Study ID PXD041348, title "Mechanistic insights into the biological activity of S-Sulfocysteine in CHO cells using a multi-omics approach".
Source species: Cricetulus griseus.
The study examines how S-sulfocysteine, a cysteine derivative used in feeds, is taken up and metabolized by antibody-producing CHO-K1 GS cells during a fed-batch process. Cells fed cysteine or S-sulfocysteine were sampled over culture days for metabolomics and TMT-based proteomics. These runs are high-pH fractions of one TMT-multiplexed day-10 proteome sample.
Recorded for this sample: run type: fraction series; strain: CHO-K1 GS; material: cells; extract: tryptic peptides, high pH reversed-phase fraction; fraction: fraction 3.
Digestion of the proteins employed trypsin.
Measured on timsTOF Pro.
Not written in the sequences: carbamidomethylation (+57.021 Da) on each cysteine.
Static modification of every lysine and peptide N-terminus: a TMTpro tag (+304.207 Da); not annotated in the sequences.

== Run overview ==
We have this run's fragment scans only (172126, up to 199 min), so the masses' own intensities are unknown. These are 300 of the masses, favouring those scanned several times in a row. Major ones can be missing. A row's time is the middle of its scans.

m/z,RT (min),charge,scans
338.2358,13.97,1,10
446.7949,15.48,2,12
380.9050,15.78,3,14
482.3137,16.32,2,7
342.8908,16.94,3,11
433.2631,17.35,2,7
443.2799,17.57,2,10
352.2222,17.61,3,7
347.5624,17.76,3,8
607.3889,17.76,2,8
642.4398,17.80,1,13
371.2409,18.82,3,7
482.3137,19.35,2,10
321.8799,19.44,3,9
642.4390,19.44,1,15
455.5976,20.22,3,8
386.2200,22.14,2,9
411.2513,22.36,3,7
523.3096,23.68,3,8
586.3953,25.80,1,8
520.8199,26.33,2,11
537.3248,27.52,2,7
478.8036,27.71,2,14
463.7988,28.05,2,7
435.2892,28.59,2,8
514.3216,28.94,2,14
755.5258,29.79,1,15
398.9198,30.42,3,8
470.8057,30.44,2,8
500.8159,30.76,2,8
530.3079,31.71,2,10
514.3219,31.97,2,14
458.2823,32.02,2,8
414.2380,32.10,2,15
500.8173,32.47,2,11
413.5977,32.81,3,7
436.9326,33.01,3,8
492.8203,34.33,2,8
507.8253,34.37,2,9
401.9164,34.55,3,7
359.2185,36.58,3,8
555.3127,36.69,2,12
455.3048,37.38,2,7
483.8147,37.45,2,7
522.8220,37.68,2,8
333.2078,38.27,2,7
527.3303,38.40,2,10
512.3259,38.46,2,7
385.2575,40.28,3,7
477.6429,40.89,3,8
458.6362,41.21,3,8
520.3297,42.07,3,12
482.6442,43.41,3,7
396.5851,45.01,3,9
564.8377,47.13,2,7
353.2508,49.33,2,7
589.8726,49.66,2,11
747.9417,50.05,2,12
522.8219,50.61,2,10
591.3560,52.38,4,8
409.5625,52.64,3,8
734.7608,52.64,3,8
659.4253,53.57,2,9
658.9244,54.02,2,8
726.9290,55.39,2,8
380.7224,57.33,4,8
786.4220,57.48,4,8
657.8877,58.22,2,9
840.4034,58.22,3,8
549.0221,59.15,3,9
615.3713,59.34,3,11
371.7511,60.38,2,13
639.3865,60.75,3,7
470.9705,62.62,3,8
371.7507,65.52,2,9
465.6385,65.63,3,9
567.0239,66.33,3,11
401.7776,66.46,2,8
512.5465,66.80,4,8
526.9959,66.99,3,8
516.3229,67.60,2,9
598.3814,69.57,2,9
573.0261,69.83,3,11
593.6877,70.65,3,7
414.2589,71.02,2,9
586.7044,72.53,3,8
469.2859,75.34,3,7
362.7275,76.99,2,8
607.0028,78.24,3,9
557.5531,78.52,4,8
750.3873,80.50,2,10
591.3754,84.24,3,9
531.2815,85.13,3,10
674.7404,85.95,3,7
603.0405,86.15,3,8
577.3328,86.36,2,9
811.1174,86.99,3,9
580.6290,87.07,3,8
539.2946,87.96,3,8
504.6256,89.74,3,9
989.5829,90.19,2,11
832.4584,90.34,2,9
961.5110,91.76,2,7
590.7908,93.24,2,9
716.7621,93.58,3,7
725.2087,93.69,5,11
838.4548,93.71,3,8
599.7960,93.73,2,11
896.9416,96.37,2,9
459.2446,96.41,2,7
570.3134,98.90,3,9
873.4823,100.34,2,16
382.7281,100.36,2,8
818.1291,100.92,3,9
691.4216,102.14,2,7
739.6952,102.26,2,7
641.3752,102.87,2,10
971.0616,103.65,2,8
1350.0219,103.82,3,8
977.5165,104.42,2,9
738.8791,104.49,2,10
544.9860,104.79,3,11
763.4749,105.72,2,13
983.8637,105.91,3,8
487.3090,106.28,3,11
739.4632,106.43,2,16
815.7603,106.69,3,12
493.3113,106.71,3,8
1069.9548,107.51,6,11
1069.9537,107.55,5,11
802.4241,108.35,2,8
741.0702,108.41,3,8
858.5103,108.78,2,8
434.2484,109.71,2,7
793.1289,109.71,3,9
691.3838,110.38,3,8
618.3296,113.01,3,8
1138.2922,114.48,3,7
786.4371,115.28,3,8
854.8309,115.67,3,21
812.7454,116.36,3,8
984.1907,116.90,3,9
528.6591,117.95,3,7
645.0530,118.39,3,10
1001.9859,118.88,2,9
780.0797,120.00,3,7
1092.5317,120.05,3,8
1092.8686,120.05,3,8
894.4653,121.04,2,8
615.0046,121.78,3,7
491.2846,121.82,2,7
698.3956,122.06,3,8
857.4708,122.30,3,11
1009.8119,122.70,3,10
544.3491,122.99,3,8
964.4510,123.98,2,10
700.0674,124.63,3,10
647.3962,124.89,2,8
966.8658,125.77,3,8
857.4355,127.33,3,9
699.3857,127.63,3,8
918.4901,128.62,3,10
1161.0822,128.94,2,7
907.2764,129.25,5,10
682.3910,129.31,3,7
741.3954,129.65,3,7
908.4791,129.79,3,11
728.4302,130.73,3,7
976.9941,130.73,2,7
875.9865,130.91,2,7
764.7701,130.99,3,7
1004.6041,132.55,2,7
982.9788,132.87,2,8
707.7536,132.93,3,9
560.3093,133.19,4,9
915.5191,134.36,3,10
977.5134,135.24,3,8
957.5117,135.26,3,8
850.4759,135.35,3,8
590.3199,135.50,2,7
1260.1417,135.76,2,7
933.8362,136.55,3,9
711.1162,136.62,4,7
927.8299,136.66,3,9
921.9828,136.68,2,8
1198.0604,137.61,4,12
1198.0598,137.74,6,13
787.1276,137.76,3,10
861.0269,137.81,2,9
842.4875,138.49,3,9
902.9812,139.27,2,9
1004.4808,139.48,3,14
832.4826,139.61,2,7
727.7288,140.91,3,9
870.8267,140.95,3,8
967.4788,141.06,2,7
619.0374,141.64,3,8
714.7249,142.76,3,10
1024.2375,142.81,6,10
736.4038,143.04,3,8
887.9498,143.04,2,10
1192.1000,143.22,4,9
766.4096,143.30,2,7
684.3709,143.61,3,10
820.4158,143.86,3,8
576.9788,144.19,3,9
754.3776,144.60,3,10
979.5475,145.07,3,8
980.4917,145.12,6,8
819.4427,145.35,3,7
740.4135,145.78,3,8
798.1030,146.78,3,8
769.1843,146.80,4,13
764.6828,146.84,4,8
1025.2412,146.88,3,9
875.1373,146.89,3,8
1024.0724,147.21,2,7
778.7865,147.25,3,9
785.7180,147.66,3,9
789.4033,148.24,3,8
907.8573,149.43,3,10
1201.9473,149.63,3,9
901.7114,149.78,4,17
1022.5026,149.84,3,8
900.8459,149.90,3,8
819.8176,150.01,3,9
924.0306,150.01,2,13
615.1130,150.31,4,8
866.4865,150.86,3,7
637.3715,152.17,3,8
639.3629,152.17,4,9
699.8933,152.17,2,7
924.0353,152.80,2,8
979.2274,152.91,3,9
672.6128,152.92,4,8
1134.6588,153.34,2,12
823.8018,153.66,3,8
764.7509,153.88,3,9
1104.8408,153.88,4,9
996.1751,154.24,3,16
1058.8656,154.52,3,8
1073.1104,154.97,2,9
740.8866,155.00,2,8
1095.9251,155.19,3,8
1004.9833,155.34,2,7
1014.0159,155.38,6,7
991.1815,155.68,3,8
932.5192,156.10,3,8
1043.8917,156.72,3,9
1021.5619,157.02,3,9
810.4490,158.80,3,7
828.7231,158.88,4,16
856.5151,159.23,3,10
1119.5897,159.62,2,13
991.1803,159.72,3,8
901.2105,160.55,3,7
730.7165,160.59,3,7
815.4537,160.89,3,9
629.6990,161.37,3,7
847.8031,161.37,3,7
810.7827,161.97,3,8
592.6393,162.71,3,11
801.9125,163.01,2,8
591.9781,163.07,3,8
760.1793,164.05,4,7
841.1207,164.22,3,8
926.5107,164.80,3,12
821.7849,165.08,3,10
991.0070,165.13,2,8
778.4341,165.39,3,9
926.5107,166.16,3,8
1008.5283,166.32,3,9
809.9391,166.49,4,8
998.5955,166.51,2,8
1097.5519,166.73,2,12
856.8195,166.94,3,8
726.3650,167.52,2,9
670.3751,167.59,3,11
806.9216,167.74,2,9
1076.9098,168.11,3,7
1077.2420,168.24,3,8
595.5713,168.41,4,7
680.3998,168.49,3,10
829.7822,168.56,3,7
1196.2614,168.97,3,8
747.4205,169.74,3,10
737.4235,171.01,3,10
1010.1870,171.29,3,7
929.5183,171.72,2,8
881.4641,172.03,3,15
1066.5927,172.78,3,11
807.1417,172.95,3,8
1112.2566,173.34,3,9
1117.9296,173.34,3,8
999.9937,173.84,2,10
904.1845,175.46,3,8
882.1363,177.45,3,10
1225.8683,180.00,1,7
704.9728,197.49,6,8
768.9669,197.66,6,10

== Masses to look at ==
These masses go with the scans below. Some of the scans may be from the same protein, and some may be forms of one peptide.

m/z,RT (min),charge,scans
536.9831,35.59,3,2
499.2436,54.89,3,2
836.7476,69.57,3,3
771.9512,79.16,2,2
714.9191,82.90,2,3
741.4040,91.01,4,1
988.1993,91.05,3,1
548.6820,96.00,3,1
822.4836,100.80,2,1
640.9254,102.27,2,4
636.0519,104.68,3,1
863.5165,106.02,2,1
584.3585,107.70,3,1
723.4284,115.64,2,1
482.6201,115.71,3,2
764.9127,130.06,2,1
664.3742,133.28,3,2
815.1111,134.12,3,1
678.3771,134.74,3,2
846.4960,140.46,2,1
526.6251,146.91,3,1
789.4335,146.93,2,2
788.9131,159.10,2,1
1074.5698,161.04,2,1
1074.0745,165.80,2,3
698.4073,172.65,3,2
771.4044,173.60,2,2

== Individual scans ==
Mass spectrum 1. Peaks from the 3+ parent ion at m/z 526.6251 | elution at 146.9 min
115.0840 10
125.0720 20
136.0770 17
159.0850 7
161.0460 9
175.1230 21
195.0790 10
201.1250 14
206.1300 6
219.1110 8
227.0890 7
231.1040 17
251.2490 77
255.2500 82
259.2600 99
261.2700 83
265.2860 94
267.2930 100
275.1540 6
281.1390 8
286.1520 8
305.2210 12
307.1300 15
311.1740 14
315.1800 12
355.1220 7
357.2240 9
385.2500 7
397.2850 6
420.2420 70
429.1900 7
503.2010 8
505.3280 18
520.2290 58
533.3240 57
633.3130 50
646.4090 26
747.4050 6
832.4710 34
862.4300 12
Ion assignments: 520.2290 is y4 | 633.3130 is y5 +I | 420.2420 is b1 +D | 533.3240 is b2 +L | 646.4090 is b3 +L | 832.4710 is b5 +AD | 286.1520 is y2-NH3 | 503.2010 is y4-NH3 | 505.3280 is a2
Sequence: DLLADLIGCQR 99%
From: Serine/threonine-protein kinase PRP4 homolog (H671_3g8962, A0A061IBE6)

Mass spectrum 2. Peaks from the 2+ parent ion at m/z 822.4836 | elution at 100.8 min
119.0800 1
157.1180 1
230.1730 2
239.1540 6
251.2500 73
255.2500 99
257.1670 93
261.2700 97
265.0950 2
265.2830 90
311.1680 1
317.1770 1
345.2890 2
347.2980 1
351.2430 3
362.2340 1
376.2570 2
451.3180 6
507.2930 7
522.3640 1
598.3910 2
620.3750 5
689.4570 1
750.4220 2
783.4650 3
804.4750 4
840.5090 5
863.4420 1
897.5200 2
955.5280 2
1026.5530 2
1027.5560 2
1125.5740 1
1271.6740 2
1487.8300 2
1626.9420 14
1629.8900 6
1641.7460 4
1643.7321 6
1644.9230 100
Ion assignments: 451.3180 is y1 +K | 598.3910 is y2 +F | 955.5280 is y5 +DNQ | 362.2340 is b1 +G | 689.4570 is b4 +TLI | 804.4750 is b5 +D
Sequence: GTLIDNQFK 90%
From: STING ER exit protein (Steep1, A0A8C2QN10)

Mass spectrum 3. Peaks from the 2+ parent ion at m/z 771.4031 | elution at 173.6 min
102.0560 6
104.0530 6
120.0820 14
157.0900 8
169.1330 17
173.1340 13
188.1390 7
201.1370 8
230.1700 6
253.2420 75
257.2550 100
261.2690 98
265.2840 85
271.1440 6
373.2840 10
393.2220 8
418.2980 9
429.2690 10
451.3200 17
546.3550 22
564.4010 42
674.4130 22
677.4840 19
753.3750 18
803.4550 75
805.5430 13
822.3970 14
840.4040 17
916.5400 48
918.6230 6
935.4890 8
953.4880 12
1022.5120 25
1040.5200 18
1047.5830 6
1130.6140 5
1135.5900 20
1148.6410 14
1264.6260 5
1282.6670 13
Ion assignments: 418.2980 is b1 +L | 546.3550 is b2 +Q | 674.4130 is b3 +Q | 803.4550 is b4 +E | 916.5400 is b5 +L | 1047.5830 is b6 +M | 1130.6140 is b7-H2O | 102.0560 is imm. E | 104.0530 is imm. M
Sequence: LQQELMTLMM 99%
From: Ubiquitin-conjugating enzyme E2 C (Ube2c, A0A3L7HCU2)

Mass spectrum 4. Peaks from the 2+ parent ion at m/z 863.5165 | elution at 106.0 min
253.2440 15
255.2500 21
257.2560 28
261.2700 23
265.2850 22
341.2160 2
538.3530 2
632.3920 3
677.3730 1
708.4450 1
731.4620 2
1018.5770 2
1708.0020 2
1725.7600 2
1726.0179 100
Ion assignments: 538.3530 is y2 +SK | 632.3920 is b3 +DVL | 731.4620 is b4 +V | 1018.5770 is b7 +ATD | 1726.0179 is p
Sequence: DVLVATDVASK 90%
From: Probable ATP-dependent RNA helicase DDX41 (H671_3g8826, A0A061IEE5)

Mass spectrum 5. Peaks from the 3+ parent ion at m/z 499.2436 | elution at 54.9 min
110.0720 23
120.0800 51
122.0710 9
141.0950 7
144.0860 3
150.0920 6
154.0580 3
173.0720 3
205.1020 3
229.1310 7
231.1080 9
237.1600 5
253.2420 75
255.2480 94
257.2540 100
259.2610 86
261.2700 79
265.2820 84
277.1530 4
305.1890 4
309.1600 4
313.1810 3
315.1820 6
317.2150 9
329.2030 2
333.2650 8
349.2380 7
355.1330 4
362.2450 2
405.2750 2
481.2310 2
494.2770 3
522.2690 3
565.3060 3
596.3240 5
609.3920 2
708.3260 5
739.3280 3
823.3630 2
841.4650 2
Ion assignments: 596.3240 is y6 | 522.2690 is b2 +GC | 739.3280 is y7-NH3 | 494.2770 is a2 | 565.3060 is a3 | 110.0720 is imm. H | 120.0800 is imm. F
Sequence: GCAFCGGLGHR 60%
From: Probable ATP-dependent RNA helicase DDX41 (H671_3g8826, A0A061IEE5), if the peptide is right

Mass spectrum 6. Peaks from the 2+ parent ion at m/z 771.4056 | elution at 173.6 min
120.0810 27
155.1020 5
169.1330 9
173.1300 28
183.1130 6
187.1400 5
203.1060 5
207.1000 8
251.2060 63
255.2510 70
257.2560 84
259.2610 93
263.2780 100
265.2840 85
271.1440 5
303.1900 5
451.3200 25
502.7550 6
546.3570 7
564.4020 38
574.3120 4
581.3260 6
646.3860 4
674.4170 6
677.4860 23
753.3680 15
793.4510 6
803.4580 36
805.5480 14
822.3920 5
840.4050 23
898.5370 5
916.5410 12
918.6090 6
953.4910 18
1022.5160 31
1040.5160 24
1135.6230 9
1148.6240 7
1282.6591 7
The same precursor as scan 3 and at about the same time. Recurring here: that scan's b2, b3, b4 and b5.
Ion assignments: 546.3570 is b2 +LQ | 674.4170 is b3 +Q | 803.4580 is b4 +E | 916.5410 is b5 +L | 1148.6240 is b7 +MT | 898.5370 is b5-H2O
Sequence: LQQELMTLMM 65%
From: Ubiquitin-conjugating enzyme E2 C (Ube2c, A0A3L7HCU2), if the peptide is right

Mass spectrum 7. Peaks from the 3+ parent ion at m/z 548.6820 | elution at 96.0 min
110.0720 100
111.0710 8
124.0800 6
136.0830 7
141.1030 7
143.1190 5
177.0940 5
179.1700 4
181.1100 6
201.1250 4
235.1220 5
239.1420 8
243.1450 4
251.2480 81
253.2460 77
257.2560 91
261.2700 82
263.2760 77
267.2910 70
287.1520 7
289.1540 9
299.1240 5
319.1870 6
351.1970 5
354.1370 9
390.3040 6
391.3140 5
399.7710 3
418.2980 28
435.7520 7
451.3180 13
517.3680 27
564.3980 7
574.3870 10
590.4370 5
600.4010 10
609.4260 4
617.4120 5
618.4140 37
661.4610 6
Ion assignments: 451.3180 is y1 +K | 564.3980 is y2 +I | 661.4610 is y3 +P | 418.2980 is b1 +I | 517.3680 is b2 +V | 618.4140 is b3 +T | 435.7520 is b5++ +HD | 600.4010 is b3-H2O | 390.3040 is a1 | 110.0720 is imm. H
Sequence: IVTHDIPIK 99%
From: Checkpoint protein HUS1 (H671_1g1461, A0A061IM29)

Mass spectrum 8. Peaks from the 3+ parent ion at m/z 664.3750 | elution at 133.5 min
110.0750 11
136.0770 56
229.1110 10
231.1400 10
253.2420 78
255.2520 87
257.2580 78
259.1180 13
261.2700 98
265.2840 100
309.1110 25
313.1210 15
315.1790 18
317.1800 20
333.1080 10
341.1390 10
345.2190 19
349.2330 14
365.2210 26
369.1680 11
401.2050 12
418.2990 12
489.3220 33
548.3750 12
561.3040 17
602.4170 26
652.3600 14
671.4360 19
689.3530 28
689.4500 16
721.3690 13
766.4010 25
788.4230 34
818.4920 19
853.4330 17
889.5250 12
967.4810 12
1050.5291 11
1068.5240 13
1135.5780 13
Ion assignments: 561.3040 is y5 | 689.3530 is y6 +Q | 788.4230 is y7 +V | 418.2990 is b1 +L | 602.4170 is b3 +AL | 689.4500 is b4 +S | 818.4920 is b5 +E | 889.5250 is b6 +A | 671.4360 is b4-H2O
Sequence: LALSEANSLVQAEVSR 99%
From: Mitochondrial import inner membrane translocase subunit Tim29 isoform X2 (Timm29, A0A9J7FSX0)

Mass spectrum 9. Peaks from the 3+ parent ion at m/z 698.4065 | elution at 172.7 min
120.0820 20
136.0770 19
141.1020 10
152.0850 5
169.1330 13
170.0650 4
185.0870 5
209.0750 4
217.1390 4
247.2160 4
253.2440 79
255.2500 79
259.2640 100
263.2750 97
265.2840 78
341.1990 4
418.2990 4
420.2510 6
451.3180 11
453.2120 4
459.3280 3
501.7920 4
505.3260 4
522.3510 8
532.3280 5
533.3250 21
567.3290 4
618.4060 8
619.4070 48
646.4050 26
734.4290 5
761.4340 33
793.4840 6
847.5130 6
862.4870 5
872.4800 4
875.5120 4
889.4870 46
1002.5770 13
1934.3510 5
Ion assignments: 451.3180 is y1 +K | 522.3510 is y2 +A | 619.4070 is y3 +P | 734.4290 is y4 +D | 847.5130 is y5 +L | 533.3250 is b2 +DL | 646.4050 is b3 +L | 761.4340 is b4 +D | 889.4870 is b5 +Q | 1002.5770 is b6 +I | 872.4800 is b5-NH3 | 505.3260 is a2 | 618.4060 is a3
Sequence: DLLDQILMLDPAK 98%
From: Serine/threonine-protein kinase PRP4 homolog (H671_3g8962, A0A061IBE6)

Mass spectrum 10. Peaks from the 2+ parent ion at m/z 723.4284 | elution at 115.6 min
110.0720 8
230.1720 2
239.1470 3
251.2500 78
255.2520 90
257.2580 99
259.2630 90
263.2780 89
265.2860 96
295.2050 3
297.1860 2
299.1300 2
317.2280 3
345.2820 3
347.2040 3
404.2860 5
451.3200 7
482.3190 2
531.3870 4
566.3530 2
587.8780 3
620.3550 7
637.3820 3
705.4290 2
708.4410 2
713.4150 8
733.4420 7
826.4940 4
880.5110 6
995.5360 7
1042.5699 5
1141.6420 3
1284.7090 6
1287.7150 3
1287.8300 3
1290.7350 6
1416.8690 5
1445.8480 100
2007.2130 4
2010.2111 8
Ion assignments: 451.3200 is y1 +K | 566.3530 is y2 +D | 713.4150 is y3 +F | 826.4940 is y4 +L | 1042.5699 is y6 +SE | 404.2860 is b1 +V | 620.3550 is b3 +SE | 733.4420 is b4 +L | 880.5110 is b5 +F | 995.5360 is b6 +D | 1445.8480 is p
Sequence: VSELFDK 90%
From: Sorting nexin (Snx6, A0A9J7G769)

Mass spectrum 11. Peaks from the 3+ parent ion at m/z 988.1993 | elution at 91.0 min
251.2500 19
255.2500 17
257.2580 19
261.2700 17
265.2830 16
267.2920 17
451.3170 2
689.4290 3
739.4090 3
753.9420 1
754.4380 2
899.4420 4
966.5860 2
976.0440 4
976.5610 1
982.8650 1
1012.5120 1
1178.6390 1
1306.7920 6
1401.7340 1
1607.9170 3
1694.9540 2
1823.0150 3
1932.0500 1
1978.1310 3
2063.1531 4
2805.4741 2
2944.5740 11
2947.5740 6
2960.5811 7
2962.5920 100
Ion assignments: 451.3170 is y1 +K | 739.4090 is y3 +CQ | 899.4420 is y4 +C | 1012.5120 is y5 +L | 966.5860 is b3 +NKD | 1306.7920 is b6 +VLQ | 689.4290 is b7++ +A | 753.9420 is b8++ +E | 1607.9170 is b9 +T | 1694.9540 is b10 +S | 1823.0150 is b11 +Q | 976.0440 is b12++ +Q | 2962.5920 is p
Sequence: NKDVLQAETSQQLCCQK 90%
From: Sorting nexin (Snx6, A0A9J7G769)

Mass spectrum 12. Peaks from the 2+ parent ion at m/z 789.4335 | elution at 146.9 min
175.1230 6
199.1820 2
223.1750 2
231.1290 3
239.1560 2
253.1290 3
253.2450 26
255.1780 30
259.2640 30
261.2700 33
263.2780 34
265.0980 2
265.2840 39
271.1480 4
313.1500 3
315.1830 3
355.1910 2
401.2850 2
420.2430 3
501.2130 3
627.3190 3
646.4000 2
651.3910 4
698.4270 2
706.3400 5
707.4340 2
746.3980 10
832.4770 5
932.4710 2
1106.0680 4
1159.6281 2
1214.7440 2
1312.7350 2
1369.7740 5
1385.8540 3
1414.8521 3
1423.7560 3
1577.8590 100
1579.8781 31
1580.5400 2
Same neutral mass as scan 1, in a different charge state and at about the same time. The peaks in common include that scan's b1, b3 and b5.
Ion assignments: 746.3980 is y6 | 932.4710 is y8 +AD | 420.2430 is b1 +D | 646.4000 is b3 +LL | 832.4770 is b5 +AD
Sequence: DLLADLIGCQR 90%
From: Serine/threonine-protein kinase PRP4 homolog (H671_3g8962, A0A061IBE6)

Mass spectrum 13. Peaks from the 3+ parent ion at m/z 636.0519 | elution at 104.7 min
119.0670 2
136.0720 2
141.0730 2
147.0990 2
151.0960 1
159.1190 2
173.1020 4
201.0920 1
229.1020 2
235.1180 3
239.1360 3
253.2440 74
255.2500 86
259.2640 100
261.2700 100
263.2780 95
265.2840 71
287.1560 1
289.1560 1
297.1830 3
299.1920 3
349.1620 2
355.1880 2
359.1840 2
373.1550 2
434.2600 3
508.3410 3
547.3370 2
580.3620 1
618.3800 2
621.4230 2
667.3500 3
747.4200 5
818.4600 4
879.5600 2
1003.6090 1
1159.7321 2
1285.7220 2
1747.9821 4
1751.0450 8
Ion assignments: -
Sequence: unknown

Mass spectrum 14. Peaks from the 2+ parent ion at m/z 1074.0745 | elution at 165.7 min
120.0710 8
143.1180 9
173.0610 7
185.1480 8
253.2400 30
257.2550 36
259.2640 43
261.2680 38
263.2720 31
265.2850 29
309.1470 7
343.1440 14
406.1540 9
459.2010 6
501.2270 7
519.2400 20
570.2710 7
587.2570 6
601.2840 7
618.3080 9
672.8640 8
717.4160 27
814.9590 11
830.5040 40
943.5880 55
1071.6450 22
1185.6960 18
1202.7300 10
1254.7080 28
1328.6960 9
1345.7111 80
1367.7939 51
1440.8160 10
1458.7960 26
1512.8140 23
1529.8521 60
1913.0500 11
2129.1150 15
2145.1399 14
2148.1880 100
Ion assignments: 406.1540 is y4 | 519.2400 is y5 +L | 618.3080 is y6 +V | 717.4160 is b4 | 830.5040 is b5 +L | 943.5880 is b6 +L | 1071.6450 is b7 +Q | 1185.6960 is b8 +N | 1345.7111 is b9 +C | 1458.7960 is b10 +L | 1529.8521 is b11 +A | 1913.0500 is b15 | 501.2270 is y5-H2O | 601.2840 is y6-NH3 | 1328.6960 is b9-NH3 | 1440.8160 is b10-H2O | 1512.8140 is b11-NH3 | 459.2010 is internal-NCLA
Sequence: GNLQLLQNCLAVLNGDT 99%
From: Sorting nexin (Snx6, A0A9J7G769)

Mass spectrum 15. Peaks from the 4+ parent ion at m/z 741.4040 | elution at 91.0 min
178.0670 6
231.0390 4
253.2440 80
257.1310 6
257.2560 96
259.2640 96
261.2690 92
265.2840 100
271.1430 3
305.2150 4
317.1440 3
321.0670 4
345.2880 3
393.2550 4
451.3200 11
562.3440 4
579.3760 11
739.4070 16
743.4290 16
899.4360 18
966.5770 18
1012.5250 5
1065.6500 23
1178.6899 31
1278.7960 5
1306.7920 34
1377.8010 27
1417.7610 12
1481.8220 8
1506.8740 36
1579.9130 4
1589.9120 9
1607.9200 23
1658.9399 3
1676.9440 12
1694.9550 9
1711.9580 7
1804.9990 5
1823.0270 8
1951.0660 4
Same neutral mass as scan 11, in a different charge state and at about the same time. Recurring here: that scan's b6, b9, b10, b11, y1, y3, y4 and y5.
Ion assignments: 451.3200 is y1 +K | 579.3760 is y2 +Q | 739.4070 is y3 +C | 899.4360 is y4 +C | 1012.5250 is y5 +L | 966.5770 is b3 +NKD | 1065.6500 is b4 +V | 1306.7920 is b6 +LQ | 1506.8740 is b8 +AE | 1607.9200 is b9 +T | 1694.9550 is b10 +S | 1823.0270 is b11 +Q | 1951.0660 is b12 +Q | 1589.9120 is b9-H2O | 1676.9440 is b10-H2O | 1804.9990 is b11-H2O | 1278.7960 is a6 | 317.1440 is internal-TSQ | 305.2150 is whole tag
Sequence: NKDVLQAETSQQLCCQK 99%
From: Sorting nexin (Snx6, A0A9J7G769)

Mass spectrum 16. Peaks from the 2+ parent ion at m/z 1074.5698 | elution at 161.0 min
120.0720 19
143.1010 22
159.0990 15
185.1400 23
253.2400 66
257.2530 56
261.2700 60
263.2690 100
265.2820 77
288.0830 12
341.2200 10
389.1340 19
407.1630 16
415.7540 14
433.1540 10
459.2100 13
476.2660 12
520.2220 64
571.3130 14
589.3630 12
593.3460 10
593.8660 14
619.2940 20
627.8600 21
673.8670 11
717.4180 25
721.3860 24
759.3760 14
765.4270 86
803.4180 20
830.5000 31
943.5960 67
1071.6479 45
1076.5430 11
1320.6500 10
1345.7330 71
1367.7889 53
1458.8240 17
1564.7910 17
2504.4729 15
Compared with scan 14, this peptide measures about 0.99 Da heavier. Recurring here: scan 14's b4, b5, b6, b7, b9 and b10. Moved by the same mass: that scan's y5 to 520.2220, y6 to 619.2940.
Ion assignments: 520.2220 is y5 | 619.2940 is y6 +V | 803.4180 is y8 +LA | 589.3630 is b3 +GNL | 717.4180 is b4 +Q | 830.5000 is b5 +L | 943.5960 is b6 +L | 1071.6479 is b7 +Q | 1345.7330 is b9 +NC | 1458.8240 is b10 +L | 389.1340 is y4-H2O | 288.0830 is internal-N[+0.9840]GD
Sequence: GNLQLLQNCLAVLN[+0.9840]GDT 95%
From: Sorting nexin (Snx6, A0A9J7G769)

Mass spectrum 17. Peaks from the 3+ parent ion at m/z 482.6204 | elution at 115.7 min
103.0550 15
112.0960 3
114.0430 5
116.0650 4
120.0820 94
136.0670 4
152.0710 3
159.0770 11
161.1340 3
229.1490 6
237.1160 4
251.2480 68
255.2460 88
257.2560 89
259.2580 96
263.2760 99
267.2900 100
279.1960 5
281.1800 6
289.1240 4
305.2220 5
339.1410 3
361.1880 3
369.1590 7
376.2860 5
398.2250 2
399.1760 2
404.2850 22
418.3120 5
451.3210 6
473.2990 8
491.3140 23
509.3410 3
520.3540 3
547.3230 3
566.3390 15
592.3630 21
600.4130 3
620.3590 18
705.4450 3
Same neutral mass as scan 10, at another charge and at about the same time. Shared peaks include scan 10's b1, b3, y1 and y2.
Ion assignments: 451.3210 is y1 +K | 566.3390 is y2 +D | 404.2850 is b1 +V | 491.3140 is b2 +S | 620.3590 is b3 +E | 473.2990 is b2-H2O | 376.2860 is a1 | 592.3630 is a3 | 120.0820 is imm. F
Sequence: VSELFDK 95%
From: Sorting nexin (Snx6, A0A9J7G769)

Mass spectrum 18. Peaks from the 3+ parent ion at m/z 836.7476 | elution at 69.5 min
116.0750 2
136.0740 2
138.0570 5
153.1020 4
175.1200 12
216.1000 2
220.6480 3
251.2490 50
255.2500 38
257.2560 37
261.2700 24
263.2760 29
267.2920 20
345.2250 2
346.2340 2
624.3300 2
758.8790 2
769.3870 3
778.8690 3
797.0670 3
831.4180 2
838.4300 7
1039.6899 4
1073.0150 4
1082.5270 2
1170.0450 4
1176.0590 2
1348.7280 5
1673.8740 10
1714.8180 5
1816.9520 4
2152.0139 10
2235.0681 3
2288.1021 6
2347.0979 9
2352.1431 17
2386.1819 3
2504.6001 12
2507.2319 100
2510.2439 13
Ion assignments: -
Sequence: unidentified

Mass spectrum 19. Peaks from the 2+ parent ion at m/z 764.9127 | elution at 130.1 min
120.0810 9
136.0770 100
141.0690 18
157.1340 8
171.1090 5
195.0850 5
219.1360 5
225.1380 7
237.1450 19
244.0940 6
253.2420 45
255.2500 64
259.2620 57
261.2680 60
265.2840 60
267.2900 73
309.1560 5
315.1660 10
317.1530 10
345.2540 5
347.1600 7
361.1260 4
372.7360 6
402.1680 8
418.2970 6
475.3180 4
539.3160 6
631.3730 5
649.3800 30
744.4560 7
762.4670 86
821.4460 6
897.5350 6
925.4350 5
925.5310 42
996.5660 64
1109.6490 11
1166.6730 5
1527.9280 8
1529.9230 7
Ion assignments: 418.2970 is b1 +I | 475.3180 is b2 +G | 649.3800 is b4 +SS | 762.4670 is b5 +L | 925.5310 is b6 +Y | 996.5660 is b7 +A | 1109.6490 is b8 +L | 1166.6730 is b9 +G | 244.0940 is y2-H2O | 631.3730 is b4-H2O | 744.4560 is b5-H2O | 897.5350 is a6 | 136.0770 is imm. Y
Sequence: IGSSLYALGTQD 99%
From: Sorting nexin (Snx6, A0A9J7G769)

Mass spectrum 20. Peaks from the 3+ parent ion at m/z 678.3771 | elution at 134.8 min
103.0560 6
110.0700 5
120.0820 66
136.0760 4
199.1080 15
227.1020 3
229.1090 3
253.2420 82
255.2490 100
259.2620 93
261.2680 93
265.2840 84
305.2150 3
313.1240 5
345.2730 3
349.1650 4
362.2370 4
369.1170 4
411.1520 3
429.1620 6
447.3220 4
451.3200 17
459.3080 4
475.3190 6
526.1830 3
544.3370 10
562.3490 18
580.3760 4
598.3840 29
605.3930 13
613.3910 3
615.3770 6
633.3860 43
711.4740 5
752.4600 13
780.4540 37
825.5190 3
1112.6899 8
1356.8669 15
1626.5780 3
Ion assignments: 451.3200 is y1 +K | 598.3840 is y2 +F | 711.4740 is y3 +L | 825.5190 is y4 +N | 362.2370 is b1 +G | 475.3190 is b2 +I | 562.3490 is b3 +S | 633.3860 is b4 +A | 780.4540 is b5 +F | 580.3760 is y2-H2O | 544.3370 is b3-H2O | 615.3770 is b4-H2O | 447.3220 is a2 | 605.3930 is a4 | 752.4600 is a5 | 429.1620 is internal-PESD | 120.0820 is imm. F | 305.2150 is whole tag
Sequence: GISAFPESDNLFK 99%
From: Ubiquitin-conjugating enzyme E2 C (Ube2c, A0A3L7HCU2)

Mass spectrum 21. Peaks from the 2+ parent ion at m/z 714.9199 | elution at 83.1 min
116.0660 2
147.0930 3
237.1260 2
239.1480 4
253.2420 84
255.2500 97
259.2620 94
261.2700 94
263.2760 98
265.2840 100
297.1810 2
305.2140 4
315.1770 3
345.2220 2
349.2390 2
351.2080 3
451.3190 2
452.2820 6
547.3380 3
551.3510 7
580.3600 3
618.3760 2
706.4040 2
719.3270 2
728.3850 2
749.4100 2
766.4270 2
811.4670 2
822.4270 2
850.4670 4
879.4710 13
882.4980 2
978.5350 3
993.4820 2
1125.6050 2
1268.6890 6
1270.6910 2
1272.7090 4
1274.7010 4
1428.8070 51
Ion assignments: 451.3190 is y1 +K | 811.4670 is y4 +MQT | 882.4980 is y5 +A | 547.3380 is b2 +LE | 618.3760 is b3 +A | 749.4100 is b4 +M | 978.5350 is b6 +QT | 706.4040 is p-NH3++ | 305.2140 is whole tag
Sequence: LEAMQTK 90%
From: Probable ATP-dependent RNA helicase DDX41 (H671_3g8826, A0A061IEE5)

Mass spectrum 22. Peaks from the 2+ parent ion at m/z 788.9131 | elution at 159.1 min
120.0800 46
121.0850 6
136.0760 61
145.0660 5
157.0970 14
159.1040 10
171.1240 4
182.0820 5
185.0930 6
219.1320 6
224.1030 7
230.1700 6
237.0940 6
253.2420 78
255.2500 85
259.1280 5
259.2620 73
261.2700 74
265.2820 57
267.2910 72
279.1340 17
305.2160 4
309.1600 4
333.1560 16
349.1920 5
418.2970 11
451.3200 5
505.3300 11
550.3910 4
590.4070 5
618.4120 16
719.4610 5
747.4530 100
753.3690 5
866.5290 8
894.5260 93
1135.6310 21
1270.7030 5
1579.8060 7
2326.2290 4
Ion assignments: 182.0820 is y1 +Y | 279.1340 is y2 +P | 418.2970 is b1 +L | 505.3300 is b2 +S | 618.4120 is b3 +L | 747.4530 is b4 +E | 894.5260 is b5 +F | 1135.6310 is b8 +PSG | 719.4610 is a4 | 866.5290 is a5 | 120.0800 is imm. F | 136.0760 is imm. Y | 305.2160 is whole tag | 121.0850 is imm. F iso1
Sequence: LSLEFPSGYPY 99%
From: Ubiquitin-conjugating enzyme E2 C (Ube2c, A0A3L7HCU2)

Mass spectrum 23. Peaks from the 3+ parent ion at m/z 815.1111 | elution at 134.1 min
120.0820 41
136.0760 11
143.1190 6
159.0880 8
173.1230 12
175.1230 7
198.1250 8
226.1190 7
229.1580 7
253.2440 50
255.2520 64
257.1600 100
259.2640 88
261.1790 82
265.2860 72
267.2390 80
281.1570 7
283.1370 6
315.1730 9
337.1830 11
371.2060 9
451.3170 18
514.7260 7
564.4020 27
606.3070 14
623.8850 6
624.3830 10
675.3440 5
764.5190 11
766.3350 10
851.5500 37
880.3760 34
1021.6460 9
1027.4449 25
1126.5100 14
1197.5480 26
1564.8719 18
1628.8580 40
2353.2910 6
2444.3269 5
Ion assignments: 451.3170 is y1 +K | 564.4020 is y2 +I | 764.5190 is y4 +SI | 851.5500 is y5 +S | 1021.6460 is y7 +GI | 623.8850 is y9++ +PQ | 606.3070 is b3 +EGD | 766.3350 is b4 +C | 880.3760 is b5 +N | 1027.4449 is b6 +F | 1126.5100 is b7 +V | 1197.5480 is b8 +A | 283.1370 is internal-PQG | 120.0820 is imm. F
Sequence: EGDCNFVAPQGISSIIK 99%
From: Renalase isoform X2 (LOC100759343, A0A8C2LZ30)

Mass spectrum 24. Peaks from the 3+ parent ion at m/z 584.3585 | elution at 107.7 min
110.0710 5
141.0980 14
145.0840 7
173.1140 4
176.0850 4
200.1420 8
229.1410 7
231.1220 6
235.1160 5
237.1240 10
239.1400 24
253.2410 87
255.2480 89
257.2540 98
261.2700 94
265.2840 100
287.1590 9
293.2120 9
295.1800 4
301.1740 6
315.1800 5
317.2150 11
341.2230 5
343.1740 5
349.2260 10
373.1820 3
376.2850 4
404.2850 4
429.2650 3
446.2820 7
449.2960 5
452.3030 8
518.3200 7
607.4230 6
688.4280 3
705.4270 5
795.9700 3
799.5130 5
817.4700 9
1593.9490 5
Ion assignments: 607.4230 is y2 +KR | 404.2850 is b1 +V | 518.3200 is b2 +N | 688.4280 is b4 +IG | 817.4700 is b5 +E | 705.4270 is y3-NH3 | 376.2850 is a1
Sequence: VNIGEVLDKR 90%
From: Serine/threonine-protein kinase PRP4 homolog (H671_3g8962, A0A061IBE6)

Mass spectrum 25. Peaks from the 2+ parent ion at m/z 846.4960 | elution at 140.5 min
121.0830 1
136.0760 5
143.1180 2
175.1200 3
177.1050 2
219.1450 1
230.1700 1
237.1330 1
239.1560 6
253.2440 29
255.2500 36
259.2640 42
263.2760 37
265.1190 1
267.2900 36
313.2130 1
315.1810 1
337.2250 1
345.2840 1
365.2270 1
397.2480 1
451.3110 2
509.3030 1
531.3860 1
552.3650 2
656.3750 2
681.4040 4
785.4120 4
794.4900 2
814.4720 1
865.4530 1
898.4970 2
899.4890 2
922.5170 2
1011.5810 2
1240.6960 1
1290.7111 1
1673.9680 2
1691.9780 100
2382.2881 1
Ion assignments: 451.3110 is y1 +K | 552.3650 is y2 +T | 681.4040 is y3 +E | 794.4900 is y4 +I | 1240.6960 is y8 | 509.3030 is b2 +FG | 656.3750 is b3 +F | 785.4120 is b4 +E | 898.4970 is b5 +I | 1011.5810 is b6 +I | 1691.9780 is p
Sequence: FGFEIIETK 90%
From: N-alpha-acetyltransferase 50 (I79_003540, G3H065)

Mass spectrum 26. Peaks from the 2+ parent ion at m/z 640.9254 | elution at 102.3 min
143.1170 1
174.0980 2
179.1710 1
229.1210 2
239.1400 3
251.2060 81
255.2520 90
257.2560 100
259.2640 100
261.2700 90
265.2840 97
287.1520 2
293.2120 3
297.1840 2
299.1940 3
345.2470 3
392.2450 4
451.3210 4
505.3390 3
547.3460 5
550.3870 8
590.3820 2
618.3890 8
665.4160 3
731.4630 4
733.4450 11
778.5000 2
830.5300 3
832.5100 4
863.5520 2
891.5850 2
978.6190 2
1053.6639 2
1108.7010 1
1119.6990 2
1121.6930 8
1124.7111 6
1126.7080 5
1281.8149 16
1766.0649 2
Ion assignments: -
Sequence: unassigned

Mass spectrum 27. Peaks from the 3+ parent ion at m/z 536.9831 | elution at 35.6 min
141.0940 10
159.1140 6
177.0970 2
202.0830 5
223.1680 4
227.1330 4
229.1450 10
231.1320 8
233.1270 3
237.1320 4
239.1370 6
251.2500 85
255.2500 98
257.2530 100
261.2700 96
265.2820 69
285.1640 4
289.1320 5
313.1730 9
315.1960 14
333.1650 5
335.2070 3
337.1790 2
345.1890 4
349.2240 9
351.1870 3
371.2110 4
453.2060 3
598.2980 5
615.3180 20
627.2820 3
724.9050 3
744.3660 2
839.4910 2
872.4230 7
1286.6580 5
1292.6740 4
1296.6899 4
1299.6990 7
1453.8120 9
Ion assignments: 615.3180 is y7 | 744.3660 is y8 +E | 872.4230 is y10 +GA | 598.2980 is y7-NH3
Sequence: KGAEPSGGAAR 90%
From: Ubiquitin-conjugating enzyme E2 C (Ube2c, A0A3L7HCU2)

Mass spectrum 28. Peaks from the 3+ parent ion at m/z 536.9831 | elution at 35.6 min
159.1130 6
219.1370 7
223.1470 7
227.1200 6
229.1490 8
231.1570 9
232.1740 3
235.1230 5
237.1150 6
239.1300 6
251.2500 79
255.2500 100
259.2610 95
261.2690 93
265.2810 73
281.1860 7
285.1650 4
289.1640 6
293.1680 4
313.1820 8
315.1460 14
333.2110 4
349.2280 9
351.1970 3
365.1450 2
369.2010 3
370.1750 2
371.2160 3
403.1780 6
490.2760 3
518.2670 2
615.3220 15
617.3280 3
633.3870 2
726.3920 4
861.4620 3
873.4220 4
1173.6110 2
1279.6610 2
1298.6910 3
Ion assignments: 518.2670 is y6 | 615.3220 is y7 +P
Sequence: KGAEPSGGAAR 60%
From: Ubiquitin-conjugating enzyme E2 C (Ube2c, A0A3L7HCU2), if the peptide is right

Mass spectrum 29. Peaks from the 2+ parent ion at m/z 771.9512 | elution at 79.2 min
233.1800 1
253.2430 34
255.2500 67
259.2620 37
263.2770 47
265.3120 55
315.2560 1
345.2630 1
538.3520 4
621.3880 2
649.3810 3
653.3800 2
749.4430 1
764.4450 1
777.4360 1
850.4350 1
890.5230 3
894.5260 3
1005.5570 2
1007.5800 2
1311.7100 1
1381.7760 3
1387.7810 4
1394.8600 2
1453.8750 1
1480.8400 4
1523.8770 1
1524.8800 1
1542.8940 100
Ion assignments: 538.3520 is y2 +SK | 777.4360 is b4 | 890.5230 is b5 +I
Sequence: CLAQINSK picked at isotope +1 15% or QSWALDSK 10%

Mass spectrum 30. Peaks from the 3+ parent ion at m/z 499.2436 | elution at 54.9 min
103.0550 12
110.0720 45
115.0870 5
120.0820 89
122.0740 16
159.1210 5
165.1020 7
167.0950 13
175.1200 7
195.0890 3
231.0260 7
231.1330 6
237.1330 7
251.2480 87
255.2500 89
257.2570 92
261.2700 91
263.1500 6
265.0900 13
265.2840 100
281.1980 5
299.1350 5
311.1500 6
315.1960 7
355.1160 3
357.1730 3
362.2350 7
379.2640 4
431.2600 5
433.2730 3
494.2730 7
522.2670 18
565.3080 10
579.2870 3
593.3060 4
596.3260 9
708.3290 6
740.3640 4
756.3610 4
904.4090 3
Ion assignments: 175.1200 is y1 +R | 596.3260 is y6 | 756.3610 is y7 +C | 362.2350 is b1 +G | 522.2670 is b2 +C | 593.3060 is b3 +A | 740.3640 is b4 +F | 494.2730 is a2 | 565.3080 is a3 | 110.0720 is imm. H | 120.0820 is imm. F
Sequence: GCAFCGGLGHR 99%
From: Probable ATP-dependent RNA helicase DDX41 (H671_3g8826, A0A061IEE5)

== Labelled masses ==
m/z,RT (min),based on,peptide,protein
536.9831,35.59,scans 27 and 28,KGAEPSGGAAR,Ube2c
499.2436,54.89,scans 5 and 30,GCAFCGGLGHR,Probable ATP-dependent RNA helicase DDX41 (A0A061IEE5)
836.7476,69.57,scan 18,unknown,-
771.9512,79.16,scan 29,CLAQINSK picked at isotope +1 (only a guess),-
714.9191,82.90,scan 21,LEAMQTK,Probable ATP-dependent RNA helicase DDX41 (A0A061IEE5)
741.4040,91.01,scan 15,NKDVLQAETSQQLCCQK,Snx6
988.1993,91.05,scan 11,NKDVLQAETSQQLCCQK,Snx6
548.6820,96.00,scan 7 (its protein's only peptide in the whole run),IVTHDIPIK,Checkpoint protein HUS1 (A0A061IM29) (rests on one peptide)
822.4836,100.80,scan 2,GTLIDNQFK,Steep1
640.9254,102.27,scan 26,unknown,-
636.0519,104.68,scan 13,unknown,-
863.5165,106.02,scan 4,DVLVATDVASK,Probable ATP-dependent RNA helicase DDX41 (A0A061IEE5)
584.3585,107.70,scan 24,VNIGEVLDKR,Serine/threonine-protein kinase PRP4 homolog (A0A061IBE6)
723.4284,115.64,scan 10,VSELFDK,Snx6
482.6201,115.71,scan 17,VSELFDK,Snx6
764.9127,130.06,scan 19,IGSSLYALGTQD,Snx6
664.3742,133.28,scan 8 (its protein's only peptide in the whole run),LALSEANSLVQAEVSR,Timm29 (rests on one peptide)
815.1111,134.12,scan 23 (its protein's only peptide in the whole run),EGDCNFVAPQGISSIIK,Renalase isoform X2 (A0A8C2LZ30) (rests on one peptide)
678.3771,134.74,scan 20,GISAFPESDNLFK,Ube2c
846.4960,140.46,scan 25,FGFEIIETK,N-alpha-acetyltransferase 50 (G3H065)
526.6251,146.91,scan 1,DLLADLIGCQR,Serine/threonine-protein kinase PRP4 homolog (A0A061IBE6)
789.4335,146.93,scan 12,DLLADLIGCQR,Serine/threonine-protein kinase PRP4 homolog (A0A061IBE6)
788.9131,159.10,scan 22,LSLEFPSGYPY,Ube2c
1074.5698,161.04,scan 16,GNLQLLQNCLAVLN[+0.9840]GDT,Snx6
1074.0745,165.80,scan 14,GNLQLLQNCLAVLNGDT,Snx6
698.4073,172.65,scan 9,DLLDQILMLDPAK,Serine/threonine-protein kinase PRP4 homolog (A0A061IBE6)
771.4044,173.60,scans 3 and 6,LQQELMTLMM,Ube2c

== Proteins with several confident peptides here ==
- Scans 1, 9, 12 and 24: 3 peptides of Serine/threonine-protein kinase PRP4 homolog (H671_3g8962, A0A061IBE6). These scans cover residues 683-692, 991-1001 and 1015-1027 of its 1044 residues.
- Scans 3, 20, 22 and 27: 4 peptides of Ubiquitin-conjugating enzyme E2 C (Ube2c, A0A3L7HCU2). These scans cover residues 18-28, 35-44, 49-61 and 81-91 of its 180 residues. Scans 6 and 28 may belong here too.
- Scans 4, 21 and 30: 3 peptides of Probable ATP-dependent RNA helicase DDX41 (H671_3g8826, A0A061IEE5). These scans cover residues 504-514, 601-611 and 618-624 of its 642 residues. Scan 5 may belong here too.
- Scans 10, 11, 14, 15, 16, 17 and 19: 4 peptides of Sorting nexin (Snx6, A0A9J7G769). These scans cover residues 249-260, 271-277, 335-351 and 391-407 of its 407 residues.